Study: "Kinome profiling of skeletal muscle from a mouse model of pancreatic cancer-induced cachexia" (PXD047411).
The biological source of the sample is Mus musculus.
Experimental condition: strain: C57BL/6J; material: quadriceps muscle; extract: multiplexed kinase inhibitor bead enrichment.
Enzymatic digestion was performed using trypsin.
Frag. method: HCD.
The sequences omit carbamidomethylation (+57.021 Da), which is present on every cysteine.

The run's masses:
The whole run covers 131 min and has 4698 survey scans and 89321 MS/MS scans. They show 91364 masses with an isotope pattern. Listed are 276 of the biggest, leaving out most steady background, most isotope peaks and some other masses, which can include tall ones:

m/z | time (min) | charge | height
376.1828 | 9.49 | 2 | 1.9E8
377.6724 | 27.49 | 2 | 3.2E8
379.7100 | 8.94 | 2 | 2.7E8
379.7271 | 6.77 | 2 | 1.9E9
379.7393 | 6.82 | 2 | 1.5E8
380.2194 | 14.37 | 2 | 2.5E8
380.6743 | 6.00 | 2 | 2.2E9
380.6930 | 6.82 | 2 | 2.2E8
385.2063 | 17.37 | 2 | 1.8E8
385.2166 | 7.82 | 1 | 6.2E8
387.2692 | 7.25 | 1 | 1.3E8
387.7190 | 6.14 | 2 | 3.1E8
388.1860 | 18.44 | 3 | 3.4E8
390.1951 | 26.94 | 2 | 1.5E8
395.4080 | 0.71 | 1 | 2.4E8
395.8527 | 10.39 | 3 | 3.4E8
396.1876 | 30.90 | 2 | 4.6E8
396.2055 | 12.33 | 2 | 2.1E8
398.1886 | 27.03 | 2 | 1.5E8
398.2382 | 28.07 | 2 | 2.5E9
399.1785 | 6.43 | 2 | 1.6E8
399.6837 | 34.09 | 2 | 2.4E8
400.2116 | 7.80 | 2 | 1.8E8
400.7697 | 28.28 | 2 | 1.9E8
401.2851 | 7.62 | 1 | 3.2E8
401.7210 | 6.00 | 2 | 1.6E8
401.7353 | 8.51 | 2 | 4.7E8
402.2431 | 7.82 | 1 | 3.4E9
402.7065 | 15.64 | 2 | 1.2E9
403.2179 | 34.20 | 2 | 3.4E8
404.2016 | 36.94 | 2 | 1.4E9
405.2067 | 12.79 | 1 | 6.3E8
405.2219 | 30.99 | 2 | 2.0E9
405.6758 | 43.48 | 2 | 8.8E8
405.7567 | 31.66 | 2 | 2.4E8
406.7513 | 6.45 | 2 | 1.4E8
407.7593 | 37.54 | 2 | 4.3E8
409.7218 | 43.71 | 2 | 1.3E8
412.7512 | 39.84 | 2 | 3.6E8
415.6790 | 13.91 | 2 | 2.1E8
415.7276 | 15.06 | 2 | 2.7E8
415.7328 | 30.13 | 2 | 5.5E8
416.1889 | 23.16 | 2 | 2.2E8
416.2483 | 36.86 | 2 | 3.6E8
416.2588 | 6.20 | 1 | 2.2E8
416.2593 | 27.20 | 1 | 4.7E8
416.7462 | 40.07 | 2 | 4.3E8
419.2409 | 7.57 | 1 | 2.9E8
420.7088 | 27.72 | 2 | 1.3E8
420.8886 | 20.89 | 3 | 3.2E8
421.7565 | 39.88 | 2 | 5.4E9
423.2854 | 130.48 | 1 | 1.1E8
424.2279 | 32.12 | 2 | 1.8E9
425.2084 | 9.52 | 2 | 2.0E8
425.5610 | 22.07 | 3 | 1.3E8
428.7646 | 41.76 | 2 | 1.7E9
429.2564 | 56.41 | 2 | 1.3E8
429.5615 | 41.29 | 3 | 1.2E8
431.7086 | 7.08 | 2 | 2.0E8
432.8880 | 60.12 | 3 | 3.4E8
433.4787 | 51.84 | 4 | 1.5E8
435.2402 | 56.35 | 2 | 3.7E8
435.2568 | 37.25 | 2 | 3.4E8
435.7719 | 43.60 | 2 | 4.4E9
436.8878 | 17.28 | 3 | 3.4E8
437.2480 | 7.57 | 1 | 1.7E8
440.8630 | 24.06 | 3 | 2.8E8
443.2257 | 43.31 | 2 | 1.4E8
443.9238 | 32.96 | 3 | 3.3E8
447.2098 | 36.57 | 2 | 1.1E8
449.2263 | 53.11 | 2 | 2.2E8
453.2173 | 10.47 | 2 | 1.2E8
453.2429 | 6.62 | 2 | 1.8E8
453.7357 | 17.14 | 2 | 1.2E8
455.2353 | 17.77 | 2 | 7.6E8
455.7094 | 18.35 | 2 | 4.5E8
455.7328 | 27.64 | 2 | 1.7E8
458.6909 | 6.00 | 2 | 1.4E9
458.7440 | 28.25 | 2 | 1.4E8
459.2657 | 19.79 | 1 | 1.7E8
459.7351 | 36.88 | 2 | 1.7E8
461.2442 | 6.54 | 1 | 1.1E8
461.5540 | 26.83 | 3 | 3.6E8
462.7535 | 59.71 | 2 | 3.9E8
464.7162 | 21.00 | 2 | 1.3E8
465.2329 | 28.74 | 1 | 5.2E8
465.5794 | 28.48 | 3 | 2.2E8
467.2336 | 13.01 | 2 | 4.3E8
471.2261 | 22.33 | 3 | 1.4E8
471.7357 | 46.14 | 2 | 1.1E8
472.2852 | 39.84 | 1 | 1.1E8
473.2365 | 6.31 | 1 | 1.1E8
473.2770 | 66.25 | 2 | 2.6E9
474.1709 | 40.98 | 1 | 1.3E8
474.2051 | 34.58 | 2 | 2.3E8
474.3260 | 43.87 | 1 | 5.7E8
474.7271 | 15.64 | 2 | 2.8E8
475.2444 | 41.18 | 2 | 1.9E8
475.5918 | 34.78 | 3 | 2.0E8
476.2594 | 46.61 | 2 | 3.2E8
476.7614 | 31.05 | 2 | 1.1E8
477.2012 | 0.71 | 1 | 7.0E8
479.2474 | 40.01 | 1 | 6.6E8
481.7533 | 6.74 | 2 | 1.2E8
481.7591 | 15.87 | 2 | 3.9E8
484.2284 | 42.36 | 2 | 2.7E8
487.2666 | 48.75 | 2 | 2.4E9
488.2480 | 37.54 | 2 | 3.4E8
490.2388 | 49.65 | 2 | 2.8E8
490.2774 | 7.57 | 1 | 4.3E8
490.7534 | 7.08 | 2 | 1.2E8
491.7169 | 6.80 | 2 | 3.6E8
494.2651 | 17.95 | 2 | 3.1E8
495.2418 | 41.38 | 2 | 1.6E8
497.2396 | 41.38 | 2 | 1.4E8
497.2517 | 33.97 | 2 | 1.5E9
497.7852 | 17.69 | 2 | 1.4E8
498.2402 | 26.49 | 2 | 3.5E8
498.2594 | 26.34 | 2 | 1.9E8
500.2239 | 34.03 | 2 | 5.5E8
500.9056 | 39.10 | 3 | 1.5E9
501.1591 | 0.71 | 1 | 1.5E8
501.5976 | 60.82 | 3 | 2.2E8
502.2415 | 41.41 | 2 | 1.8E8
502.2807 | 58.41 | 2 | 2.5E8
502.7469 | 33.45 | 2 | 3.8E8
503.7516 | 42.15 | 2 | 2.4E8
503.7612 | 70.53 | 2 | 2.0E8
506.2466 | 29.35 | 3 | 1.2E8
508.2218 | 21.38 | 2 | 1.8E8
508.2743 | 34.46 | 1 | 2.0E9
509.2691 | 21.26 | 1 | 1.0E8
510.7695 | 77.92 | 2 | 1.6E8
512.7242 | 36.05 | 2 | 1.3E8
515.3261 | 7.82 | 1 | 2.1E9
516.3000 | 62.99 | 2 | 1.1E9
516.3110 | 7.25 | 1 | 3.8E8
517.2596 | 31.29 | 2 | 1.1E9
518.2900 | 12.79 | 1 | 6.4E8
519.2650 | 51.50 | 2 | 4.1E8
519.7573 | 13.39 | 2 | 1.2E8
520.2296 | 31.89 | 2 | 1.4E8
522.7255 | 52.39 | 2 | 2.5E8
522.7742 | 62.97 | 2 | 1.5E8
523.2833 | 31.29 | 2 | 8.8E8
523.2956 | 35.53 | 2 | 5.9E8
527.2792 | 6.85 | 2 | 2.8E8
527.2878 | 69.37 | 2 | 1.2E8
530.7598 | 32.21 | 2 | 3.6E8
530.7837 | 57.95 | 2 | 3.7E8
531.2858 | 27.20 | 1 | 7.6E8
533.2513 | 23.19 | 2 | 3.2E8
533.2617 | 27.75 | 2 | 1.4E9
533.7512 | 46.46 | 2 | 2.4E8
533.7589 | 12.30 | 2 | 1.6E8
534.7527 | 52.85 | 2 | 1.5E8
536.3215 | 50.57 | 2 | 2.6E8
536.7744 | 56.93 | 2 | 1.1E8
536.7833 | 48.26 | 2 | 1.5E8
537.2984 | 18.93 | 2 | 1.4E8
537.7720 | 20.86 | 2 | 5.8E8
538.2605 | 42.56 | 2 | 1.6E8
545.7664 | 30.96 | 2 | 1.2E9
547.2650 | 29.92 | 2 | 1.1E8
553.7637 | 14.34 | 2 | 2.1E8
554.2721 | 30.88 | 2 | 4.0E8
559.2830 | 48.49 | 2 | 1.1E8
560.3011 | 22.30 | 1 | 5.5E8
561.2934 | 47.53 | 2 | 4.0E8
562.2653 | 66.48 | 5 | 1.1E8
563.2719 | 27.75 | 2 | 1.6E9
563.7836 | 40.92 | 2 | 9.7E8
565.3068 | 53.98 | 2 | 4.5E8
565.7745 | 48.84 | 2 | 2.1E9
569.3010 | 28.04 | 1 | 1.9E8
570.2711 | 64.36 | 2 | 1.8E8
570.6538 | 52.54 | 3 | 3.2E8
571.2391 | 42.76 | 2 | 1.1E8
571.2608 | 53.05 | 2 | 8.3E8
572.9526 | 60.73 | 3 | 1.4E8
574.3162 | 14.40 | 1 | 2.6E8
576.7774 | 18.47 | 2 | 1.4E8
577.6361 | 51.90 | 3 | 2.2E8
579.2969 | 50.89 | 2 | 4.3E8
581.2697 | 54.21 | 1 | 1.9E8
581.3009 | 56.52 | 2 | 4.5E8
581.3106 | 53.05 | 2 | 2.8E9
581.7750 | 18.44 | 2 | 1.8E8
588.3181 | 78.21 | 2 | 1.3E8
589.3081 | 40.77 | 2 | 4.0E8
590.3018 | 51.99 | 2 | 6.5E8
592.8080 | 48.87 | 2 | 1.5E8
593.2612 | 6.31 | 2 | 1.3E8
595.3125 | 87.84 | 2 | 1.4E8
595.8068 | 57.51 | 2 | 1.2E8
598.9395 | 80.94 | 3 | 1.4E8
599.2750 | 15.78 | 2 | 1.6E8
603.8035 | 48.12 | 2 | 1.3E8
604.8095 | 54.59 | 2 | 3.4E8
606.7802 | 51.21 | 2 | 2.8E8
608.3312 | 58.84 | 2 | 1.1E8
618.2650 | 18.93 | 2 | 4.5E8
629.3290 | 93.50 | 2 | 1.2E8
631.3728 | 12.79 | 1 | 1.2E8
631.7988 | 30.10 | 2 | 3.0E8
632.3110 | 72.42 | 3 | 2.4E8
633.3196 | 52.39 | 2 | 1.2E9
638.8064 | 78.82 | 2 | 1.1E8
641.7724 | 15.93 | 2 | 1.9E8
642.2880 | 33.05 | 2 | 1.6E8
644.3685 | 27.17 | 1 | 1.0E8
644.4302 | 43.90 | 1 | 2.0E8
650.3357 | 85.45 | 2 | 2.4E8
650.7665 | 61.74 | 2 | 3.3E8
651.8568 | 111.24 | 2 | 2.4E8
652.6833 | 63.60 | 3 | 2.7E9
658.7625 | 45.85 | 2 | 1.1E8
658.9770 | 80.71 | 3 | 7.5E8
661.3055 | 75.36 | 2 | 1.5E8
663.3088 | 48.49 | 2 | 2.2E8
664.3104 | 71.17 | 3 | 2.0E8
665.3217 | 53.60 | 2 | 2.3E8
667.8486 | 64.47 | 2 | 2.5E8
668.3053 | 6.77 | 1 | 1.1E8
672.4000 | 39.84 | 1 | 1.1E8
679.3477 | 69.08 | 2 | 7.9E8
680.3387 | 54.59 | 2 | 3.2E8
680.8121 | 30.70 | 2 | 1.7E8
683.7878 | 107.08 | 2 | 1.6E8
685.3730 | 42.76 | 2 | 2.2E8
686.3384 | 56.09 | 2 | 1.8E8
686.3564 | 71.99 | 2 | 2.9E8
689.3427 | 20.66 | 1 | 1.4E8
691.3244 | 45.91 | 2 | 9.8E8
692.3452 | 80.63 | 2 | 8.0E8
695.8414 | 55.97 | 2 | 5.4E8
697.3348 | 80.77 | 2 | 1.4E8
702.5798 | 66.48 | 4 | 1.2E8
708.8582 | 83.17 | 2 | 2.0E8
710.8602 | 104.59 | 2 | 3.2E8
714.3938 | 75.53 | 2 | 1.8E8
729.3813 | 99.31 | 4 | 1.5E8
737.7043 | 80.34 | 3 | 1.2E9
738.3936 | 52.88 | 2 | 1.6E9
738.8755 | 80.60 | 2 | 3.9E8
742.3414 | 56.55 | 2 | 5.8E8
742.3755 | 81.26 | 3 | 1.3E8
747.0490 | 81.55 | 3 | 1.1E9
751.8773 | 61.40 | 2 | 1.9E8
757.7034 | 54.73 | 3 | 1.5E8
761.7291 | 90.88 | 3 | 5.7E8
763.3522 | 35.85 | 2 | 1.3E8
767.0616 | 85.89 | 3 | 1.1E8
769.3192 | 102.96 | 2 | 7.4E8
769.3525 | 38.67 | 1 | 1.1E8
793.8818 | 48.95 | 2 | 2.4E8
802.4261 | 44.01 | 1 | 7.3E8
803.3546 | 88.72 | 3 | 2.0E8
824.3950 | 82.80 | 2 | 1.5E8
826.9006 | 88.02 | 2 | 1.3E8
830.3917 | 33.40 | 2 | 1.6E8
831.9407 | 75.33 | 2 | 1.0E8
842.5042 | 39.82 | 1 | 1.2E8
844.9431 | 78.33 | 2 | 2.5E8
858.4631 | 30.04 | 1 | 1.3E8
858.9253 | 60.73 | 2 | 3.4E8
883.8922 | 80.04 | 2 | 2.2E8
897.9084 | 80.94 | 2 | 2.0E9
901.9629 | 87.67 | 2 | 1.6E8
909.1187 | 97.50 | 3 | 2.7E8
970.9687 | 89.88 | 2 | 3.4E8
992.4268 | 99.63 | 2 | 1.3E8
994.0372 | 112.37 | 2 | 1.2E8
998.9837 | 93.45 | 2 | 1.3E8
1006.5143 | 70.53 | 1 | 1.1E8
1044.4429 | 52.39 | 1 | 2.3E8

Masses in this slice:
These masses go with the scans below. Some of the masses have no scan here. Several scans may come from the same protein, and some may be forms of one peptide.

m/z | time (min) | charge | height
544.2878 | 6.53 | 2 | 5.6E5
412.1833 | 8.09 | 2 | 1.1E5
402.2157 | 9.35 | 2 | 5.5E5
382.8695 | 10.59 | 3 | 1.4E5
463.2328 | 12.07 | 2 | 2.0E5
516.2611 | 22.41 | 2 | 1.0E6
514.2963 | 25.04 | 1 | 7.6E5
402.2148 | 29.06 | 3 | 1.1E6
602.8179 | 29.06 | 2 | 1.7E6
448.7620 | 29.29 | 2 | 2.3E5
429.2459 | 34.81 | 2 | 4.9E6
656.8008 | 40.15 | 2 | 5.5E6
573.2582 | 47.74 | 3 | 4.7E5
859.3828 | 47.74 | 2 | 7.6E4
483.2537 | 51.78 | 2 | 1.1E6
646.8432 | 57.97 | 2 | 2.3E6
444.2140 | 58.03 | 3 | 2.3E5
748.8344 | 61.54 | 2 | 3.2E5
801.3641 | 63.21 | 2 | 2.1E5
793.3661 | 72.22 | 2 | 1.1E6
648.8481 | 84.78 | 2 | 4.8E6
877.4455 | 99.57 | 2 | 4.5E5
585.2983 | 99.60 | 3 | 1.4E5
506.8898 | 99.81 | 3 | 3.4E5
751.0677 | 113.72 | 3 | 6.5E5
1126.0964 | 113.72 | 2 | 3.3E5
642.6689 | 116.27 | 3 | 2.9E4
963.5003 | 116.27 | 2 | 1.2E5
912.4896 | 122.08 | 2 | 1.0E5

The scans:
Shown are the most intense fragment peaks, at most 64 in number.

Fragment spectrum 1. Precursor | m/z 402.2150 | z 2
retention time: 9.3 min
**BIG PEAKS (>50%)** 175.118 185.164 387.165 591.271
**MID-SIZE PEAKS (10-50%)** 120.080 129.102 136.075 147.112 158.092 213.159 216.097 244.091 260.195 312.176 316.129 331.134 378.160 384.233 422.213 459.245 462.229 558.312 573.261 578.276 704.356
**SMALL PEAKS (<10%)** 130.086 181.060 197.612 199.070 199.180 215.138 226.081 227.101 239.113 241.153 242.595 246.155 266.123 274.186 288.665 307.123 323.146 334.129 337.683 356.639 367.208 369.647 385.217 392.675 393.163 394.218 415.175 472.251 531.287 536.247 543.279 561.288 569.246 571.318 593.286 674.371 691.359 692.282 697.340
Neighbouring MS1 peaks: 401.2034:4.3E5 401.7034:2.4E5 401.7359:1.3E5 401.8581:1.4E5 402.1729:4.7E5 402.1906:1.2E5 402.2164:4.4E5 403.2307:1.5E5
Leading candidate: VIESAER
Confidence in the match: 0.95
From: Myosin-binding protein C, fast-type (Mybpc2, Q5XKE0)
Identified fragments: {"y1": 175.118, "y4": 462.229, "y5": 591.271, "y6": 704.356, "b2": 213.159, "y1-17": 158.092, "y5-18": 573.261, "a2": 185.164}

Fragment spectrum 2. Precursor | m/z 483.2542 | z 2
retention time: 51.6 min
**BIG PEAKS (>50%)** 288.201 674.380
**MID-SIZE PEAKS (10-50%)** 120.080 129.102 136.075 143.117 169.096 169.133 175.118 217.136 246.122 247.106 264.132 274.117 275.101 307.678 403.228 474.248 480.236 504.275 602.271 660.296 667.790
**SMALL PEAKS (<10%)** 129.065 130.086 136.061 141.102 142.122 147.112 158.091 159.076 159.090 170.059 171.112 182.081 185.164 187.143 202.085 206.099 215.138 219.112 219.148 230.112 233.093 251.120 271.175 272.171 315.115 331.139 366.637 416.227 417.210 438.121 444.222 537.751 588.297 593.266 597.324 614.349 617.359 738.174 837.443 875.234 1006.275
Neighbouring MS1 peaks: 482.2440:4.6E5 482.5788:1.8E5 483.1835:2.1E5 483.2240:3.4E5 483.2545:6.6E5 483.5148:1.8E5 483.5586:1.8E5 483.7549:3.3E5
Leading candidate: QYGITDLR
Confidence in the match: 0.99
From: Myosin-binding protein C, fast-type (Mybpc2, Q5XKE0)
Identified fragments: {"y1": 175.118, "y2": 288.201, "y3": 403.228, "y4": 504.275, "y5": 617.359, "y6": 674.380, "y7": 837.443, "y1-17": 158.091, "y2-17": 271.175, "b2-18": 274.117, "b2-17": 275.101, "b3-18": 331.139, "b4-18": 444.222, "b6-18": 660.296, "a2": 264.132, "precursor-18^2": 474.248, "GI-28 internal": 143.117, "GI internal": 171.112, "IT-28 internal": 187.143, "IT internal": 215.138, "Y immonium": 136.075}

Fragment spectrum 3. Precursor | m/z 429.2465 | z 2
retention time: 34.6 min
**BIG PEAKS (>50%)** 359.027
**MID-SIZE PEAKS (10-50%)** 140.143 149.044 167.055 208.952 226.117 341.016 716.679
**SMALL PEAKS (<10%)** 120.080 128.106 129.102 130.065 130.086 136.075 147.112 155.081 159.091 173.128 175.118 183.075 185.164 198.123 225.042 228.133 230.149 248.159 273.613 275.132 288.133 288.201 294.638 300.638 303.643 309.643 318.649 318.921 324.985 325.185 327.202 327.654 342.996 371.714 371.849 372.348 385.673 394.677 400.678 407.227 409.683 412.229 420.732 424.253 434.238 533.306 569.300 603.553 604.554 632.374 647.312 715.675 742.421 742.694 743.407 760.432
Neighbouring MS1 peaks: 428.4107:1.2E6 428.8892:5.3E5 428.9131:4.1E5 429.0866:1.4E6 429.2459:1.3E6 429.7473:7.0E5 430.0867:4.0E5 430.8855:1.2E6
Leading candidate: PQVVWTK
Confidence in the match: 0.99
From: Myosin-binding protein C, fast-type (Mybpc2, Q5XKE0)
Identified fragments: {"y1": 147.112, "y2": 248.159, "y3": 434.238, "y4": 533.306, "y5": 632.374, "y6": 760.432, "b2": 226.117, "b3": 325.185, "b4": 424.253, "y1-18": 129.102, "y1-17": 130.086, "y2-18": 230.149, "y6-18": 742.421, "y6-17": 743.407, "y6-18^2": 371.714, "b4-17": 407.227, "a2": 198.123, "precursor-17^2": 420.732, "QVV internal": 327.202, "W immonium": 159.091}

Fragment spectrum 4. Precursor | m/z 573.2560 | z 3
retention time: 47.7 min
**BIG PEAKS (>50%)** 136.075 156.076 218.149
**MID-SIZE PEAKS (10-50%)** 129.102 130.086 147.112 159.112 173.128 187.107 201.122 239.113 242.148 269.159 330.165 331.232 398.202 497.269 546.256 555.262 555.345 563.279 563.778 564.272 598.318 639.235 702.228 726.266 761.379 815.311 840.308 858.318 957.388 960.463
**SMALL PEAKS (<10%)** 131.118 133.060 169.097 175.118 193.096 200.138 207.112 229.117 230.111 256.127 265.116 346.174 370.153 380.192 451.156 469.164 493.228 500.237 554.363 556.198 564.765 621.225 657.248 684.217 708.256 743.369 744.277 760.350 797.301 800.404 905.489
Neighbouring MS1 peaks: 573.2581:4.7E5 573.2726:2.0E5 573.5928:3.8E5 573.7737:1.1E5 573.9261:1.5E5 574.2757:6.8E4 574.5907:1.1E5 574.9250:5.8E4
Leading candidate: ESHDSTSNVYTVELH
Confidence in the match: 0.99
From: Myosin-binding protein C, fast-type (Mybpc2, Q5XKE0)
Identified fragments: {"y1": 156.076, "y2": 269.159, "y3": 398.202, "y4": 497.269, "y5": 598.318, "y6": 761.379, "b4": 469.164, "b5": 556.198, "b6": 657.248, "b7": 744.277, "b8": 858.318, "b9": 957.388, "y3-18": 380.192, "y6-18": 743.369, "b4-18": 451.156, "b6-18": 639.235, "b7-18": 726.266, "b8-18": 840.308, "TV-28 internal": 173.128, "TV internal": 201.122, "VE internal": 229.117, "YT internal": 265.116, "TVE internal": 330.165, "YTVE internal": 493.228, "Y immonium": 136.075}

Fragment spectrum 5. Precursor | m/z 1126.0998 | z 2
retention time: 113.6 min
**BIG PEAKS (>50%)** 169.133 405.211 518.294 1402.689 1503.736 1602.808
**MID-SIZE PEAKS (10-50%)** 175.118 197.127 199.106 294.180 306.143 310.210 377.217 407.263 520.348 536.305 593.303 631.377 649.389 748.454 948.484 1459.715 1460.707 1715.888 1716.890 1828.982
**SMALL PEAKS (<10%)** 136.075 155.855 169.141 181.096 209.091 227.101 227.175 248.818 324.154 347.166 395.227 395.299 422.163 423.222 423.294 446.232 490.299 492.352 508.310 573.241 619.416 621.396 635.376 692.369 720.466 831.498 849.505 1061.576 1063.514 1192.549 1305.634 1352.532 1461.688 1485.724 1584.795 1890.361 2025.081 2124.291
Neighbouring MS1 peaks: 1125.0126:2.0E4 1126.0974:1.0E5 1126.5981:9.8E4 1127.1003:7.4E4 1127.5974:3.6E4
Leading candidate: EPPVLIVTPLEDQQVFVGDR
Confidence in the match: 0.99
From: Myosin-binding protein C, fast-type (Mybpc2, Q5XKE0)
Identified fragments: {"y1": 175.118, "y3": 347.166, "y4": 446.232, "y5": 593.303, "y6": 692.369, "y8": 948.484, "y9": 1063.514, "y10": 1192.549, "y11": 1305.634, "y12": 1402.689, "y13": 1503.736, "y14": 1602.808, "y15": 1715.888, "y16": 1828.982, "y18": 2025.081, "y19^2": 1061.576, "b2": 227.101, "b3": 324.154, "b4": 423.222, "b5": 536.305, "b6": 649.389, "b7": 748.454, "b8": 849.505, "y13-18": 1485.724, "y14-18": 1584.795, "b2-18": 209.091, "b3-18": 306.143, "b4-18": 405.211, "b5-18": 518.294, "b6-18": 631.377, "b8-18": 831.498, "a2": 199.106, "a4": 395.227, "a5": 508.310, "a6": 621.396, "a7": 720.466, "PV-28 internal": 169.133, "PV internal": 197.127, "LI internal": 227.175, "PPV internal": 294.180, "PVL internal": 310.210, "PPVL internal": 407.263, "PVLI internal": 423.294, "PPVLI internal": 520.348, "PPVLIV internal": 619.416, "y15 13C": 1716.890}

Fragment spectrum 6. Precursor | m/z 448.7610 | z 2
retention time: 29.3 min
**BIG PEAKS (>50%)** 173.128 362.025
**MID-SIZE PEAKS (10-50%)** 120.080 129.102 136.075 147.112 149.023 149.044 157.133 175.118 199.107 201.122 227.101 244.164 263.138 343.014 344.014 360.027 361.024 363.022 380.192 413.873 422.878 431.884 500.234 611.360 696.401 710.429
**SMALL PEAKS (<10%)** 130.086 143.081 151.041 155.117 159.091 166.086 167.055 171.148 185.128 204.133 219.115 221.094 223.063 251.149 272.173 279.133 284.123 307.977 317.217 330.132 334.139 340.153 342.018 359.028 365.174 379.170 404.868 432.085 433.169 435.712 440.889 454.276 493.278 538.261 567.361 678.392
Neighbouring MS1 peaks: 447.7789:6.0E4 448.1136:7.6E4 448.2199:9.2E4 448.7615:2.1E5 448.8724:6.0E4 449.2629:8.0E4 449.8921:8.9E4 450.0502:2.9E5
Leading candidate: TVELHIGK
Confidence in the match: 0.99
From: Myosin-binding protein C, fast-type (Mybpc2, Q5XKE0)
Identified fragments: {"y1": 147.112, "y2": 204.133, "y3": 317.217, "y4": 454.276, "y5": 567.361, "y6": 696.401, "b2": 201.122, "y1-18": 129.102, "y1-17": 130.086, "y6-18": 678.392, "a2": 173.128, "ELH internal": 380.192, "ELHI internal": 493.278}

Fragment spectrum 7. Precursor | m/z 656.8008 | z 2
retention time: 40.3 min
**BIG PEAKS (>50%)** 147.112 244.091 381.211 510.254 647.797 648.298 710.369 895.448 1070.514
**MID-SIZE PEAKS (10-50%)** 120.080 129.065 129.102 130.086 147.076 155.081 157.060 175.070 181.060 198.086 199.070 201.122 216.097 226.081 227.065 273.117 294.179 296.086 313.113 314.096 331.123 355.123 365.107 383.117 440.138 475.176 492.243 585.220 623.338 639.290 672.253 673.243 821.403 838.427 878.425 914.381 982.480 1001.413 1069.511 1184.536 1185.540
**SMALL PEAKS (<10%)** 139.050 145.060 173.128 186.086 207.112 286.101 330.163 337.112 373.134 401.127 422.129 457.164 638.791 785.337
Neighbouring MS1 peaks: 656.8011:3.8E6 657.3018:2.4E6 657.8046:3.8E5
Leading candidate: QDSSGQSLESFK
Confidence in the match: 0.99
From: Myosin-binding protein C, fast-type (Mybpc2, Q5XKE0)
Identified fragments: {"y1": 147.112, "y2": 294.179, "y3": 381.211, "y4": 510.254, "y5": 623.338, "y6": 710.369, "y7": 838.427, "y8": 895.448, "y9": 982.480, "y10": 1069.511, "y11": 1184.536, "b2": 244.091, "b3": 331.123, "b5": 475.176, "y1-18": 129.102, "y1-17": 130.086, "y4-18": 492.243, "y7-17": 821.403, "y8-17": 878.425, "b2-18": 226.081, "b2-17": 227.065, "b3-18": 313.113, "b3-17": 314.096, "b4-17": 401.127, "b5-18": 457.164, "b6-18": 585.220, "b7-18": 672.253, "b7-17": 673.243, "b8-18": 785.337, "b9-18": 914.381, "b10-18": 1001.413, "a2": 216.097, "precursor-18^2": 647.797, "SG internal": 145.060, "SS-28 internal": 147.076, "SS-18 internal": 157.060, "SL-28 internal": 173.128, "SS internal": 175.070, "GQ internal": 186.086, "SL internal": 201.122, "SGQ internal": 273.117, "SLE internal": 330.163, "F immonium": 120.080, "precursor-18^2 13C": 648.298, "y10 13C": 1070.514, "y11 13C": 1185.540}

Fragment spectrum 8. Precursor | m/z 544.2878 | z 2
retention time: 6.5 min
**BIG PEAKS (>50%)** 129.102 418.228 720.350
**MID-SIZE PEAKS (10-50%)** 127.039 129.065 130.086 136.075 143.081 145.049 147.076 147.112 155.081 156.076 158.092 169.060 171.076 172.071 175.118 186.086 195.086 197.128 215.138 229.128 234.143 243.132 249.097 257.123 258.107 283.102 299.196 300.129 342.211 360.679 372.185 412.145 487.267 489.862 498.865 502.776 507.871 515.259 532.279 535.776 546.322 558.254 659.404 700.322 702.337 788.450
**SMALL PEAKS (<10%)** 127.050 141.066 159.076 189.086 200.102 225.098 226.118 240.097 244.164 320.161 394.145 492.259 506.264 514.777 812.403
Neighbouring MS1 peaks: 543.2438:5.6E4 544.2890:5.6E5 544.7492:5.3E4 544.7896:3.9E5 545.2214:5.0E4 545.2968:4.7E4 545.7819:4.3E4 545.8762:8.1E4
Leading candidate: NGQEIKPSSK
Confidence in the match: 0.99
From: Myosin-binding protein C, fast-type (Mybpc2, Q5XKE0)
Identified fragments: {"y1": 147.112, "y2": 234.143, "y4": 418.228, "y5": 546.322, "y6": 659.404, "y7": 788.450, "y9^2": 487.267, "b2": 172.071, "b3": 300.129, "y1-18": 129.102, "y1-17": 130.086, "b3-17": 283.102, "b4-17": 412.145, "precursor-17^2": 535.776}

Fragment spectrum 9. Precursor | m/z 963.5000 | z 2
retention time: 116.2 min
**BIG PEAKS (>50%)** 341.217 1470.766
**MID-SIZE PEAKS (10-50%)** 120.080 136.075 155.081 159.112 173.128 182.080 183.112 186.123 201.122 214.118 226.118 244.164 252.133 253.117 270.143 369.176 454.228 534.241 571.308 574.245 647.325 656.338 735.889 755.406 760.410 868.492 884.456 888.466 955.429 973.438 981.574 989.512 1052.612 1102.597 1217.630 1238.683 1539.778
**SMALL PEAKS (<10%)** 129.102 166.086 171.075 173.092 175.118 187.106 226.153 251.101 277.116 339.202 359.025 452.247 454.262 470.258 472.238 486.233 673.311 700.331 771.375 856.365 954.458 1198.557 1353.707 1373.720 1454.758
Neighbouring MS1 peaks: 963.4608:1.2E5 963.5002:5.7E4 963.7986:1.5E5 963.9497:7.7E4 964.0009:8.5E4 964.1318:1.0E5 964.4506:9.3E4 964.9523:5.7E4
Leading candidate: VTSVGEDWAILVWEPPK
Confidence in the match: 0.99
From: Myosin-binding protein C, fast-type (Mybpc2, Q5XKE0)
Identified fragments: {"y2": 244.164, "y3": 341.217, "y4": 470.258, "y5": 656.338, "y6": 755.406, "y7": 868.492, "y8": 981.574, "y9": 1052.612, "y10": 1238.683, "y11": 1353.707, "y13": 1539.778, "b2": 201.122, "y1-18": 129.102, "y2-18": 226.153, "y4-18": 452.247, "b2-18": 183.112, "b3-18": 270.143, "a2": 173.128, "DWAI internal": 486.233}

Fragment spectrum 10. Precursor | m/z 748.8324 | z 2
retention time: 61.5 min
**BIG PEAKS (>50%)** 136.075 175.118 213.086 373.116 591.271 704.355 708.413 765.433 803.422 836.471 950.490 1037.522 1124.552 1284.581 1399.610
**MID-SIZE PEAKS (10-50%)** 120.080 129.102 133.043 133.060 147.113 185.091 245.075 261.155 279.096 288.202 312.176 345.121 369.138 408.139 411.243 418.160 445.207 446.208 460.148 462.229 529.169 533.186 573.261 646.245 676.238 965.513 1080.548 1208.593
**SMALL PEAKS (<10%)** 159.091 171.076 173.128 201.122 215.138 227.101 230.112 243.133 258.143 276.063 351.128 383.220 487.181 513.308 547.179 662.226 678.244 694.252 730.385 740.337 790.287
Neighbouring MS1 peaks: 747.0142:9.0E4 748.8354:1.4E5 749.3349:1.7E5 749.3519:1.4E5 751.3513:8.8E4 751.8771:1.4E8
Against scan 1, this peptide measures about 693.23 Da heavier. Shared peaks include scan 1's y1, y4, y5 and y6.
Leading candidate: PDCSSFVIESAER
Confidence in the match: 0.99
From: Myosin-binding protein C, fast-type (Mybpc2, Q5XKE0)
Identified fragments: {"y1": 175.118, "y4": 462.229, "y5": 591.271, "y6": 704.355, "y7": 803.422, "y8": 950.490, "y9": 1037.522, "y10": 1124.552, "y11": 1284.581, "y12": 1399.610, "b2": 213.086, "b3": 373.116, "b4": 460.148, "b5": 547.179, "b6": 694.252, "y4-17": 445.207, "y5-18": 573.261, "b5-18": 529.169, "b6-18": 676.238, "a2": 185.091, "a3": 345.121, "IE-28 internal": 215.138, "IE internal": 243.133, "DC internal": 276.063, "F immonium": 120.080, "C(cam) immonium": 133.043}

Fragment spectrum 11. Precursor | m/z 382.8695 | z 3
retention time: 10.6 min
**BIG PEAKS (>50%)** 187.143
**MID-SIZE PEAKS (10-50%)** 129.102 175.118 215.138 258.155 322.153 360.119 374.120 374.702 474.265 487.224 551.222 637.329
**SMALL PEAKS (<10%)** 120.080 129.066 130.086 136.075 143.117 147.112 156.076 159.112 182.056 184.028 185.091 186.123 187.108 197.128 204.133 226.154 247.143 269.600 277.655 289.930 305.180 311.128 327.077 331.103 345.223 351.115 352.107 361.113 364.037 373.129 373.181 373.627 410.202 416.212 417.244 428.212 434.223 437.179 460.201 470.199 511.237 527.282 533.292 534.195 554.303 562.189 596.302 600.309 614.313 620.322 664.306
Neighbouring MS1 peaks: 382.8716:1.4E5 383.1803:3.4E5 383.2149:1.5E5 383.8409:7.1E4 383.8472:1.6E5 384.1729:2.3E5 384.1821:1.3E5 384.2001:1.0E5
Leading candidate: KPDSVSVETGK
Confidence in the match: 0.99
From: Myosin-binding protein C, fast-type (Mybpc2, Q5XKE0)
Identified fragments: {"y1": 147.112, "y2": 204.133, "y3": 305.180, "y4": 434.223, "y5": 533.292, "y6": 620.322, "b2": 226.154, "b4": 428.212, "b5": 527.282, "b6": 614.313, "y1-18": 129.102, "y1-17": 130.086, "y2-18": 186.123, "y2-17": 187.108, "y4-18": 416.212, "b4-18": 410.202, "b6-18": 596.302}

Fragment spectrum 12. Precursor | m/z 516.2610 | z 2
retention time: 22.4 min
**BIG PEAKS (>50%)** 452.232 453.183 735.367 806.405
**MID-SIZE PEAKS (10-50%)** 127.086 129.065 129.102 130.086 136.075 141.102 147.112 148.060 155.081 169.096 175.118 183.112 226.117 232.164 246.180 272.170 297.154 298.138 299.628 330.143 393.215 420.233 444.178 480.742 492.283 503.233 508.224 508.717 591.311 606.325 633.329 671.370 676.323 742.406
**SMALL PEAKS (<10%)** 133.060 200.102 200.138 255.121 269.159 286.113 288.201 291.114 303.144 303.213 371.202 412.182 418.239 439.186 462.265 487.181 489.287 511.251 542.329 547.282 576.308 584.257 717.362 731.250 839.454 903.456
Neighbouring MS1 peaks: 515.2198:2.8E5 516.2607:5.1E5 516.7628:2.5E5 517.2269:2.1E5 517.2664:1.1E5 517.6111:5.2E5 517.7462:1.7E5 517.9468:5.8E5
Leading candidate: AGPAENVM[+15.9949]VK
Confidence in the match: 0.99
From: Myosin-binding protein C, fast-type (Mybpc2, Q5XKE0)
Identified fragments: {"y1": 147.112, "y2": 246.180, "y3": 393.215, "y4": 492.283, "y5": 606.325, "y6": 735.367, "y7": 806.405, "y8": 903.456, "y8^2": 452.232, "y9^2": 480.742, "b2": 129.065, "b3": 226.117, "b4": 297.154, "y1-18": 129.102, "y1-17": 130.086, "y5-64": 542.329, "y6-64": 671.370, "y6-18": 717.362, "y7-64": 742.406, "y8-64": 839.454, "y8-64^2": 420.233, "a4": 269.159, "PAE internal": 298.138, "PAEN internal": 412.182, "PAENV internal": 511.251}

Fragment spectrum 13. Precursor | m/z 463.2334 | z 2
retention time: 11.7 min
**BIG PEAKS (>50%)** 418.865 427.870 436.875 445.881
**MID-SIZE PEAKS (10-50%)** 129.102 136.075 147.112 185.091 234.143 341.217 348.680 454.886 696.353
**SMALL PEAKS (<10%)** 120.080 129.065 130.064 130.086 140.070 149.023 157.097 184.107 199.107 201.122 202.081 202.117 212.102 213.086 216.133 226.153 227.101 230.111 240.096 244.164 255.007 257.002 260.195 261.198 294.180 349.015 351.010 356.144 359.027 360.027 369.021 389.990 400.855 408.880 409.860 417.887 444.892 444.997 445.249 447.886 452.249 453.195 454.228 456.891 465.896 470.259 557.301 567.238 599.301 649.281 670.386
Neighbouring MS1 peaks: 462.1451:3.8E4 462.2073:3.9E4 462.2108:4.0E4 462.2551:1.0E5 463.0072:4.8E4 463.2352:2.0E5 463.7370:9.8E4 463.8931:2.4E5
Leading candidate: QTPEEPPK
Confidence in the match: 0.99
From: Myosin-binding protein C, fast-type (Mybpc2, Q5XKE0)
Identified fragments: {"y1": 147.112, "y2": 244.164, "y3": 341.217, "y4": 470.259, "y5": 599.301, "y6": 696.353, "y6^2": 348.680, "b2": 230.111, "y1-18": 129.102, "y1-17": 130.086, "y2-18": 226.153, "y4-18": 452.249, "b2-18": 212.102, "b2-17": 213.086, "b5-18": 567.238, "a2": 202.117, "precursor-18^2": 454.228}

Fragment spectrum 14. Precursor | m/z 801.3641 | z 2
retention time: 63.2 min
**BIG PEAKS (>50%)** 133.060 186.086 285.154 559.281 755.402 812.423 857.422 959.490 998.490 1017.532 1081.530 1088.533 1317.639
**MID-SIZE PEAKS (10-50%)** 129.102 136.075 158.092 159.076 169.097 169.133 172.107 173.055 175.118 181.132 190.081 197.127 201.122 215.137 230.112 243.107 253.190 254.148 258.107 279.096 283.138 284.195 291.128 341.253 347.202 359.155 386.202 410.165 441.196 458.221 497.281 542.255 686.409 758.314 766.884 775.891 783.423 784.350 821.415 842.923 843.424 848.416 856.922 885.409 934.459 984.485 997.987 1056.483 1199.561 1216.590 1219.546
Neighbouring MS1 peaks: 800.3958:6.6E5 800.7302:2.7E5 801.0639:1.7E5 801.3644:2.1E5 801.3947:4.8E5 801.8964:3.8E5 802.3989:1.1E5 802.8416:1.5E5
Leading candidate: YDGGQPVTGYLM[+15.9949]ER
Confidence in the match: 0.90
From: Myosin-binding protein C, fast-type (Mybpc2, Q5XKE0)
Identified fragments: {"y1": 175.118, "y7": 885.409, "y8": 984.485, "y9": 1081.530, "b2": 279.096, "y1-17": 158.092, "y7-64": 821.415, "y9-64": 1017.532, "Y immonium": 136.075}
Probably co-isolated: NAVTQEFGPVPDTAR (2+, m/z 801.39): b2 186.086, b3 285.154, y3 347.202, b4 386.202, y5 559.281, y7 755.402, y8 812.423, y9 959.490, y10 1088.533, y11 1216.590, y12 1317.639

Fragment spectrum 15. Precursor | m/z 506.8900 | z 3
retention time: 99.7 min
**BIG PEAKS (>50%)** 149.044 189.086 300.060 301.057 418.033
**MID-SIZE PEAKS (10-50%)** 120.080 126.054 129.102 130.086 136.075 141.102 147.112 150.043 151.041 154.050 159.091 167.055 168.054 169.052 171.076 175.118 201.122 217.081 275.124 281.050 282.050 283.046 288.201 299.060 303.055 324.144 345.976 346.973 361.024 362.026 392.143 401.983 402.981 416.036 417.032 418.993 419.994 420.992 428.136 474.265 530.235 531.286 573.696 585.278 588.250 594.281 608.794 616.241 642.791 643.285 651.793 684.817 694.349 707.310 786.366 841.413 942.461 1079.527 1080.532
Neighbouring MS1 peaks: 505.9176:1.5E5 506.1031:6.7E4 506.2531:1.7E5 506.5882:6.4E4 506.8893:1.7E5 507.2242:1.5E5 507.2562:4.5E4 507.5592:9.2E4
Leading candidate: unassigned

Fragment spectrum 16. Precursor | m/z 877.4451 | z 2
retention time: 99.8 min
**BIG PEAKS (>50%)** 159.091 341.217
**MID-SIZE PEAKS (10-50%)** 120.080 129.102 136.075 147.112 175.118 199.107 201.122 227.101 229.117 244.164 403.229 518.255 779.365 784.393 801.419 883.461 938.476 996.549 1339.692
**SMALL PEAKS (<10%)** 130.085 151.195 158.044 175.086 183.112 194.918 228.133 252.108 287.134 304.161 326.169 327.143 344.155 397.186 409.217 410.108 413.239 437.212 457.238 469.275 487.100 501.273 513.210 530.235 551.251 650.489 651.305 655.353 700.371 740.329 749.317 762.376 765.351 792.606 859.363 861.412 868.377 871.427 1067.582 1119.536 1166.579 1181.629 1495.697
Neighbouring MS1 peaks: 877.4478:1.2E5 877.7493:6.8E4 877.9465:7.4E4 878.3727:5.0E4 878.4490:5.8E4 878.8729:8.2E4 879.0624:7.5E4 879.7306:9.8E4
Leading candidate: EVWGTNALVEWQPPK
Confidence in the match: 0.99
From: Myosin-binding protein C, fast-type (Mybpc2, Q5XKE0)
Identified fragments: {"y1": 147.112, "y2": 244.164, "y3": 341.217, "y4": 469.275, "y5": 655.353, "y6": 784.393, "y7": 883.461, "y8": 996.549, "y9": 1067.582, "y10": 1181.629, "y12": 1339.692, "b2": 229.117, "b8": 871.427, "y1-18": 129.102, "y1-17": 130.085, "b3-18": 397.186, "b7-18": 740.329, "a2": 201.122, "TNA internal": 287.134, "GTNA internal": 344.155, "ALVE internal": 413.239, "W immonium": 159.091}

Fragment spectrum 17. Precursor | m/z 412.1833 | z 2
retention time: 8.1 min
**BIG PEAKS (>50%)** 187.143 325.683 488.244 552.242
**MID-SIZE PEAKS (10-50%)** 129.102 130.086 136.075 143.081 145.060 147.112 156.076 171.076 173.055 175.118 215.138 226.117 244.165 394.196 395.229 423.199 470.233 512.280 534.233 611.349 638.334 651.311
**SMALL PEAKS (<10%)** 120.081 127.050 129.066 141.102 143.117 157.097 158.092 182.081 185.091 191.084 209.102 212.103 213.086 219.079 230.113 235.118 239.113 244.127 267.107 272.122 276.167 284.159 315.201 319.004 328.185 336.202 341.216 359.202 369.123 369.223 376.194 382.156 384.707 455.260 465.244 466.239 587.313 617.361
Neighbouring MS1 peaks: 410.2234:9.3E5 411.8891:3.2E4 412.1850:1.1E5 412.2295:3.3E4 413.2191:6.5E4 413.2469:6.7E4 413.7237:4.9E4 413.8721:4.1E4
Leading candidate: DGVEM[+15.9949]TR
Confidence in the match: 0.99
From: Myosin-binding protein C, fast-type (Mybpc2, Q5XKE0)
Identified fragments: {"y1": 175.118, "y2": 276.167, "y3": 423.199, "y4": 552.242, "y5": 651.311, "b2": 173.055, "b3": 272.122, "y1-17": 158.092, "y3-64": 359.202, "y4-64": 488.244, "y4-18": 534.233, "y5-64": 587.313, "a2": 145.060, "a3": 244.127}

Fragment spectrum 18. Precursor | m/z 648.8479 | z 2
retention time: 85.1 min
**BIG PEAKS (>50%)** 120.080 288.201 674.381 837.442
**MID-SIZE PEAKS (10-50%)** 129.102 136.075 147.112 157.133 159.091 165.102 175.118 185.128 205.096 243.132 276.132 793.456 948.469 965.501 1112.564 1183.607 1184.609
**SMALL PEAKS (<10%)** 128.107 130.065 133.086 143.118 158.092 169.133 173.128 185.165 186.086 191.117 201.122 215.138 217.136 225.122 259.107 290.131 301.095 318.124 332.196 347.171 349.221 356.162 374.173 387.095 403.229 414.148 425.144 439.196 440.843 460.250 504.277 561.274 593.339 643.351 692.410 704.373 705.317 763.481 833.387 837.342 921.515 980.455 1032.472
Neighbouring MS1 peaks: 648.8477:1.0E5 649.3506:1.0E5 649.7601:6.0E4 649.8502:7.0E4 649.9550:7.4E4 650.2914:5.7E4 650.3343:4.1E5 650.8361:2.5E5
Compared with scan 2, the neutral mass is about 331.19 Da heavier. Recurring here: that scan's y1, y2, y3, y4, y6 and y7.
Leading candidate: IAFQYGITDLR
Confidence in the match: 0.99
From: Myosin-binding protein C, fast-type (Mybpc2, Q5XKE0)
Identified fragments: {"y1": 175.118, "y2": 288.201, "y3": 403.229, "y4": 504.277, "y6": 674.381, "y7": 837.442, "y8": 965.501, "y9": 1112.564, "y10": 1183.607, "b2": 185.128, "b3": 332.196, "b4": 460.250, "y1-17": 158.092, "y8-17": 948.469, "a2": 157.133, "IT internal": 215.138, "FQ internal": 276.132, "AFQ internal": 347.171, "FQY internal": 439.196, "F immonium": 120.080, "Y immonium": 136.075, "y10 13C": 1184.609}

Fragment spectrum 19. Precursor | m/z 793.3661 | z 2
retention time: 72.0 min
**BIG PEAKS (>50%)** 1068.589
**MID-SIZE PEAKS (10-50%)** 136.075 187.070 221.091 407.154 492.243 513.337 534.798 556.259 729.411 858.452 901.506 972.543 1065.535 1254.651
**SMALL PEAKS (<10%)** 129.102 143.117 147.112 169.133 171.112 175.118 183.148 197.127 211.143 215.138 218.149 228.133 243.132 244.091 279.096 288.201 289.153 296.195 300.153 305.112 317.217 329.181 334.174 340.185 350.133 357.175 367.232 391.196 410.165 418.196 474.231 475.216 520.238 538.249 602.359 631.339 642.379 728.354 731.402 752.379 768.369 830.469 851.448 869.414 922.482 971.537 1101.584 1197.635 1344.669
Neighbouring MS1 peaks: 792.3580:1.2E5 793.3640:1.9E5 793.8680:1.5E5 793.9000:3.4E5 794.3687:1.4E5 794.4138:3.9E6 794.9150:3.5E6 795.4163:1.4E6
Against scan 14, the neutral mass is about 16.00 Da lighter. The peaks in common include scan 14's b2 and y1. Shifted by that mass: scan 14's y7 to 869.414, y9 to 1065.535.
Leading candidate: YDGGQPVTGYLMER
Confidence in the match: 0.90
From: Myosin-binding protein C, fast-type (Mybpc2, Q5XKE0)
Identified fragments: {"y1": 175.118, "y6": 768.369, "y7": 869.414, "y9": 1065.535, "b2": 279.096, "Y immonium": 136.075}
Probably co-isolated: EIDQEAAVEVSQLR (2+, m/z 793.90): b2 243.132, y2 288.201, y5 602.359, y6 731.402, y7 830.469, y8 901.506, y9 972.543, y10 1101.584, y12 1344.669

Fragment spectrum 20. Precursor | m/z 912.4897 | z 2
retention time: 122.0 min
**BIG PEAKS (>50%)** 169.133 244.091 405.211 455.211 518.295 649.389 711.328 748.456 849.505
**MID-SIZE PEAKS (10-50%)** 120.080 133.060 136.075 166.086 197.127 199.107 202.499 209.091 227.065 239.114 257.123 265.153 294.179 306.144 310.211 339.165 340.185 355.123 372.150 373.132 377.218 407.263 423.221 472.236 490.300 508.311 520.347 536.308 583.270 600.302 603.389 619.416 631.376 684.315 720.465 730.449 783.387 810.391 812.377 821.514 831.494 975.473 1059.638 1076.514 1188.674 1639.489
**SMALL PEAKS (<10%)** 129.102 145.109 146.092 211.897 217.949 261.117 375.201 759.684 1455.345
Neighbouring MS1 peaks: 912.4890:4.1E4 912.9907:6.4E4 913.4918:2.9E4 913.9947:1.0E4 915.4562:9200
Against scan 5, this peptide measures about 427.22 Da lighter. Shared peaks include that scan's b4, b5, b6, b7 and b8. Moved by the same mass: that scan's y5 to 166.086 (y1 here), y6 to 265.153 (y2 here), y12 to 975.473 (y8 here), y13 to 1076.514 (y9 here).
Leading candidate: EPPVLIVTPLEDQQVF
Confidence in the match: 0.99
From: Myosin-binding protein C, fast-type (Mybpc2, Q5XKE0)
Identified fragments: {"y1": 166.086, "y2": 265.153, "y8": 975.473, "y9": 1076.514, "b4": 423.221, "b5": 536.308, "b6": 649.389, "b7": 748.456, "b8": 849.505, "b10": 1059.638, "b11": 1188.674, "y3-18": 375.201, "b2-18": 209.091, "b3-18": 306.144, "b4-18": 405.211, "b5-18": 518.295, "b6-18": 631.376, "b7-18": 730.449, "b8-18": 831.494, "a2": 199.107, "a5": 508.311, "a7": 720.465, "PV-28 internal": 169.133, "PV internal": 197.127, "DQ internal": 244.091, "QQ internal": 257.123, "PPV internal": 294.179, "PVL internal": 310.211, "PLE internal": 340.185, "EDQ-18 internal": 355.123, "DQQ internal": 372.150, "EDQ internal": 373.132, "PPVL internal": 407.263, "PLED internal": 455.211, "PPVLI internal": 520.347, "PLEDQ internal": 583.270, "PPVLIV internal": 619.416, "PLEDQQ internal": 711.328, "F immonium": 120.080}

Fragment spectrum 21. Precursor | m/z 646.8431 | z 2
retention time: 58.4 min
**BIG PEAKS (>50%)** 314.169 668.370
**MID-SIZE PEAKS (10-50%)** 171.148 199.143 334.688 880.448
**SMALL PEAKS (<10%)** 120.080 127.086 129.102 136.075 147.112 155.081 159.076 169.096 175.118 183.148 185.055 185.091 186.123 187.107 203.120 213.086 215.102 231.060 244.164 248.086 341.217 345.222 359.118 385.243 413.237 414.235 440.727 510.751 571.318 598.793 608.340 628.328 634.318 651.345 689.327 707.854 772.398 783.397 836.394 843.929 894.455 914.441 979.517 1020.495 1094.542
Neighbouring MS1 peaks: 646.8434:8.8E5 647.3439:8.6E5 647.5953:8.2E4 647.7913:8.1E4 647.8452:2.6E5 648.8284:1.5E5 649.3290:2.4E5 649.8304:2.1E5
Leading candidate: VVDVPDPPEAVR
Confidence in the match: 0.99
From: Myosin-binding protein C, fast-type (Mybpc2, Q5XKE0)
Identified fragments: {"y1": 175.118, "y3": 345.222, "y5": 571.318, "y6": 668.370, "y6^2": 334.688, "y7": 783.397, "y8": 880.448, "y8^2": 440.727, "y9": 979.517, "y10": 1094.542, "b2": 199.143, "b3": 314.169, "b4": 413.237, "y6-17": 651.345, "a2": 171.148, "a4": 385.243, "PD-28 internal": 185.091, "VD-28 internal": 187.107, "PD internal": 213.086, "VD internal": 215.102}
Probably co-isolated: DDQVFSM[+15.9949]NPPK (2+, m/z 647.29): y1 147.112, b2 231.060, y2 244.164, y3 341.217, b3 359.118, y6 689.327, y7 836.394

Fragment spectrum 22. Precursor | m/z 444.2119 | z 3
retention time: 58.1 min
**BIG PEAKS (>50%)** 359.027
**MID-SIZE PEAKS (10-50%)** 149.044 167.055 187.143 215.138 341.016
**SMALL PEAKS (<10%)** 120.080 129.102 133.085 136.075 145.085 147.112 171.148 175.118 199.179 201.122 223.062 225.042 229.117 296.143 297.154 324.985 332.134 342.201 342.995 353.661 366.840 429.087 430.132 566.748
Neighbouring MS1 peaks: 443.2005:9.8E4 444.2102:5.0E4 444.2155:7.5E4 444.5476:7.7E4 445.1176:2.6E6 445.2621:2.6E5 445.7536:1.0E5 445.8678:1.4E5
Leading candidate: unknown

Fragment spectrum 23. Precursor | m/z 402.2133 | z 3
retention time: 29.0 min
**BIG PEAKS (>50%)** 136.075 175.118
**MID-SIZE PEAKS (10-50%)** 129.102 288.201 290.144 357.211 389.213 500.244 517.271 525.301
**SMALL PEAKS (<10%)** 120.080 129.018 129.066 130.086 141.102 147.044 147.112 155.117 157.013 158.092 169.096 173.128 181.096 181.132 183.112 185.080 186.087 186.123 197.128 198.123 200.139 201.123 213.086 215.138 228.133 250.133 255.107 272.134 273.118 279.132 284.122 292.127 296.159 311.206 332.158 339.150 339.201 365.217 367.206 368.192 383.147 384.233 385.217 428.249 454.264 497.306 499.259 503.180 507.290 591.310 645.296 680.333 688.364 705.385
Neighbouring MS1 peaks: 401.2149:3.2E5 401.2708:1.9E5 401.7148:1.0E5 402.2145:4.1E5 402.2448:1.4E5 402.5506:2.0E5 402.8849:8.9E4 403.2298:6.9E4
Leading candidate: KLDPAYQVDR
Confidence in the match: 0.99
From: Myosin-binding protein C, fast-type (Mybpc2, Q5XKE0)
Identified fragments: {"y1": 175.118, "y2": 290.144, "y3": 389.213, "y4": 517.271, "y5": 680.333, "b3": 357.211, "b4": 454.264, "b5": 525.301, "b6": 688.364, "y1-17": 158.092, "y2-18": 272.134, "y2-17": 273.118, "y4-18": 499.259, "y4-17": 500.244, "y4-18^2": 250.133, "y5-17^2": 332.158, "b3-18": 339.201, "b5-18": 507.290, "a5": 497.306, "PA-28 internal": 141.102, "PA internal": 169.096, "QV-28 internal": 200.139, "DP internal": 213.086, "QV internal": 228.133, "DPA internal": 284.122, "YQ internal": 292.127, "Y immonium": 136.075}

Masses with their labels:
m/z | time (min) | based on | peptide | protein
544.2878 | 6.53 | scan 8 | NGQEIKPSSK | Mybpc2
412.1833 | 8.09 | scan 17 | DGVEM[+15.9949]TR | Mybpc2
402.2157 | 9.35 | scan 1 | VIESAER | Mybpc2
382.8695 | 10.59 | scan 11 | KPDSVSVETGK | Mybpc2
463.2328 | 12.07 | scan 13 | QTPEEPPK | Mybpc2
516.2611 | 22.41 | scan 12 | AGPAENVM[+15.9949]VK | Mybpc2
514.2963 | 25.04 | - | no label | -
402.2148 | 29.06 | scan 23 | KLDPAYQVDR | Mybpc2
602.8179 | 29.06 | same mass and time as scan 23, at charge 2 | KLDPAYQVDR | Mybpc2
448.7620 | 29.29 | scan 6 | TVELHIGK | Mybpc2
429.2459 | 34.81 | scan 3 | PQVVWTK | Mybpc2
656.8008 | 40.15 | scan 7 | QDSSGQSLESFK | Mybpc2
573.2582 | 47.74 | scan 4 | ESHDSTSNVYTVELH | Mybpc2
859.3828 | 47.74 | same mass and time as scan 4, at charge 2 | ESHDSTSNVYTVELH | Mybpc2
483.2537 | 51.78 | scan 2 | QYGITDLR | Mybpc2
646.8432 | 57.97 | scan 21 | VVDVPDPPEAVR | Mybpc2
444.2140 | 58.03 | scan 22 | no label | -
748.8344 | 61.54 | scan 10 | PDCSSFVIESAER | Mybpc2
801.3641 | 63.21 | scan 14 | YDGGQPVTGYLM[+15.9949]ER | Mybpc2
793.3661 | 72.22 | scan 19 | YDGGQPVTGYLMER | Mybpc2
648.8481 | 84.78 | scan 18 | IAFQYGITDLR | Mybpc2
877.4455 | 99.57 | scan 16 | EVWGTNALVEWQPPK | Mybpc2
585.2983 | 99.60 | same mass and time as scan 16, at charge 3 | EVWGTNALVEWQPPK | Mybpc2
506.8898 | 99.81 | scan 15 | no label | -
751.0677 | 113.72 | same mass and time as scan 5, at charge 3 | EPPVLIVTPLEDQQVFVGDR | Mybpc2
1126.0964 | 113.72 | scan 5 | EPPVLIVTPLEDQQVFVGDR | Mybpc2
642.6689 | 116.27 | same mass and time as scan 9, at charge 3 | VTSVGEDWAILVWEPPK | Mybpc2
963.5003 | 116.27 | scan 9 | VTSVGEDWAILVWEPPK | Mybpc2
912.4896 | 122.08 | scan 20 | EPPVLIVTPLEDQQVF | Mybpc2

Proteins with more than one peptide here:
- Scans 1, 2, 3, 4, 5, 6, 7, 8, 9, 10, 11, 12, 13, 14, 16, 17, 18, 19, 20, 21 and 23: 20 peptides of Myosin-binding protein C, fast-type (Mybpc2, Q5XKE0). These scans cover residues 25-32, 53-63, 104-121, 154-165, 224-234, 256-265, 287-296, 338-357, 376-382, 593-605, 630-672, 865-871 and 928-952 of its 1136 residues.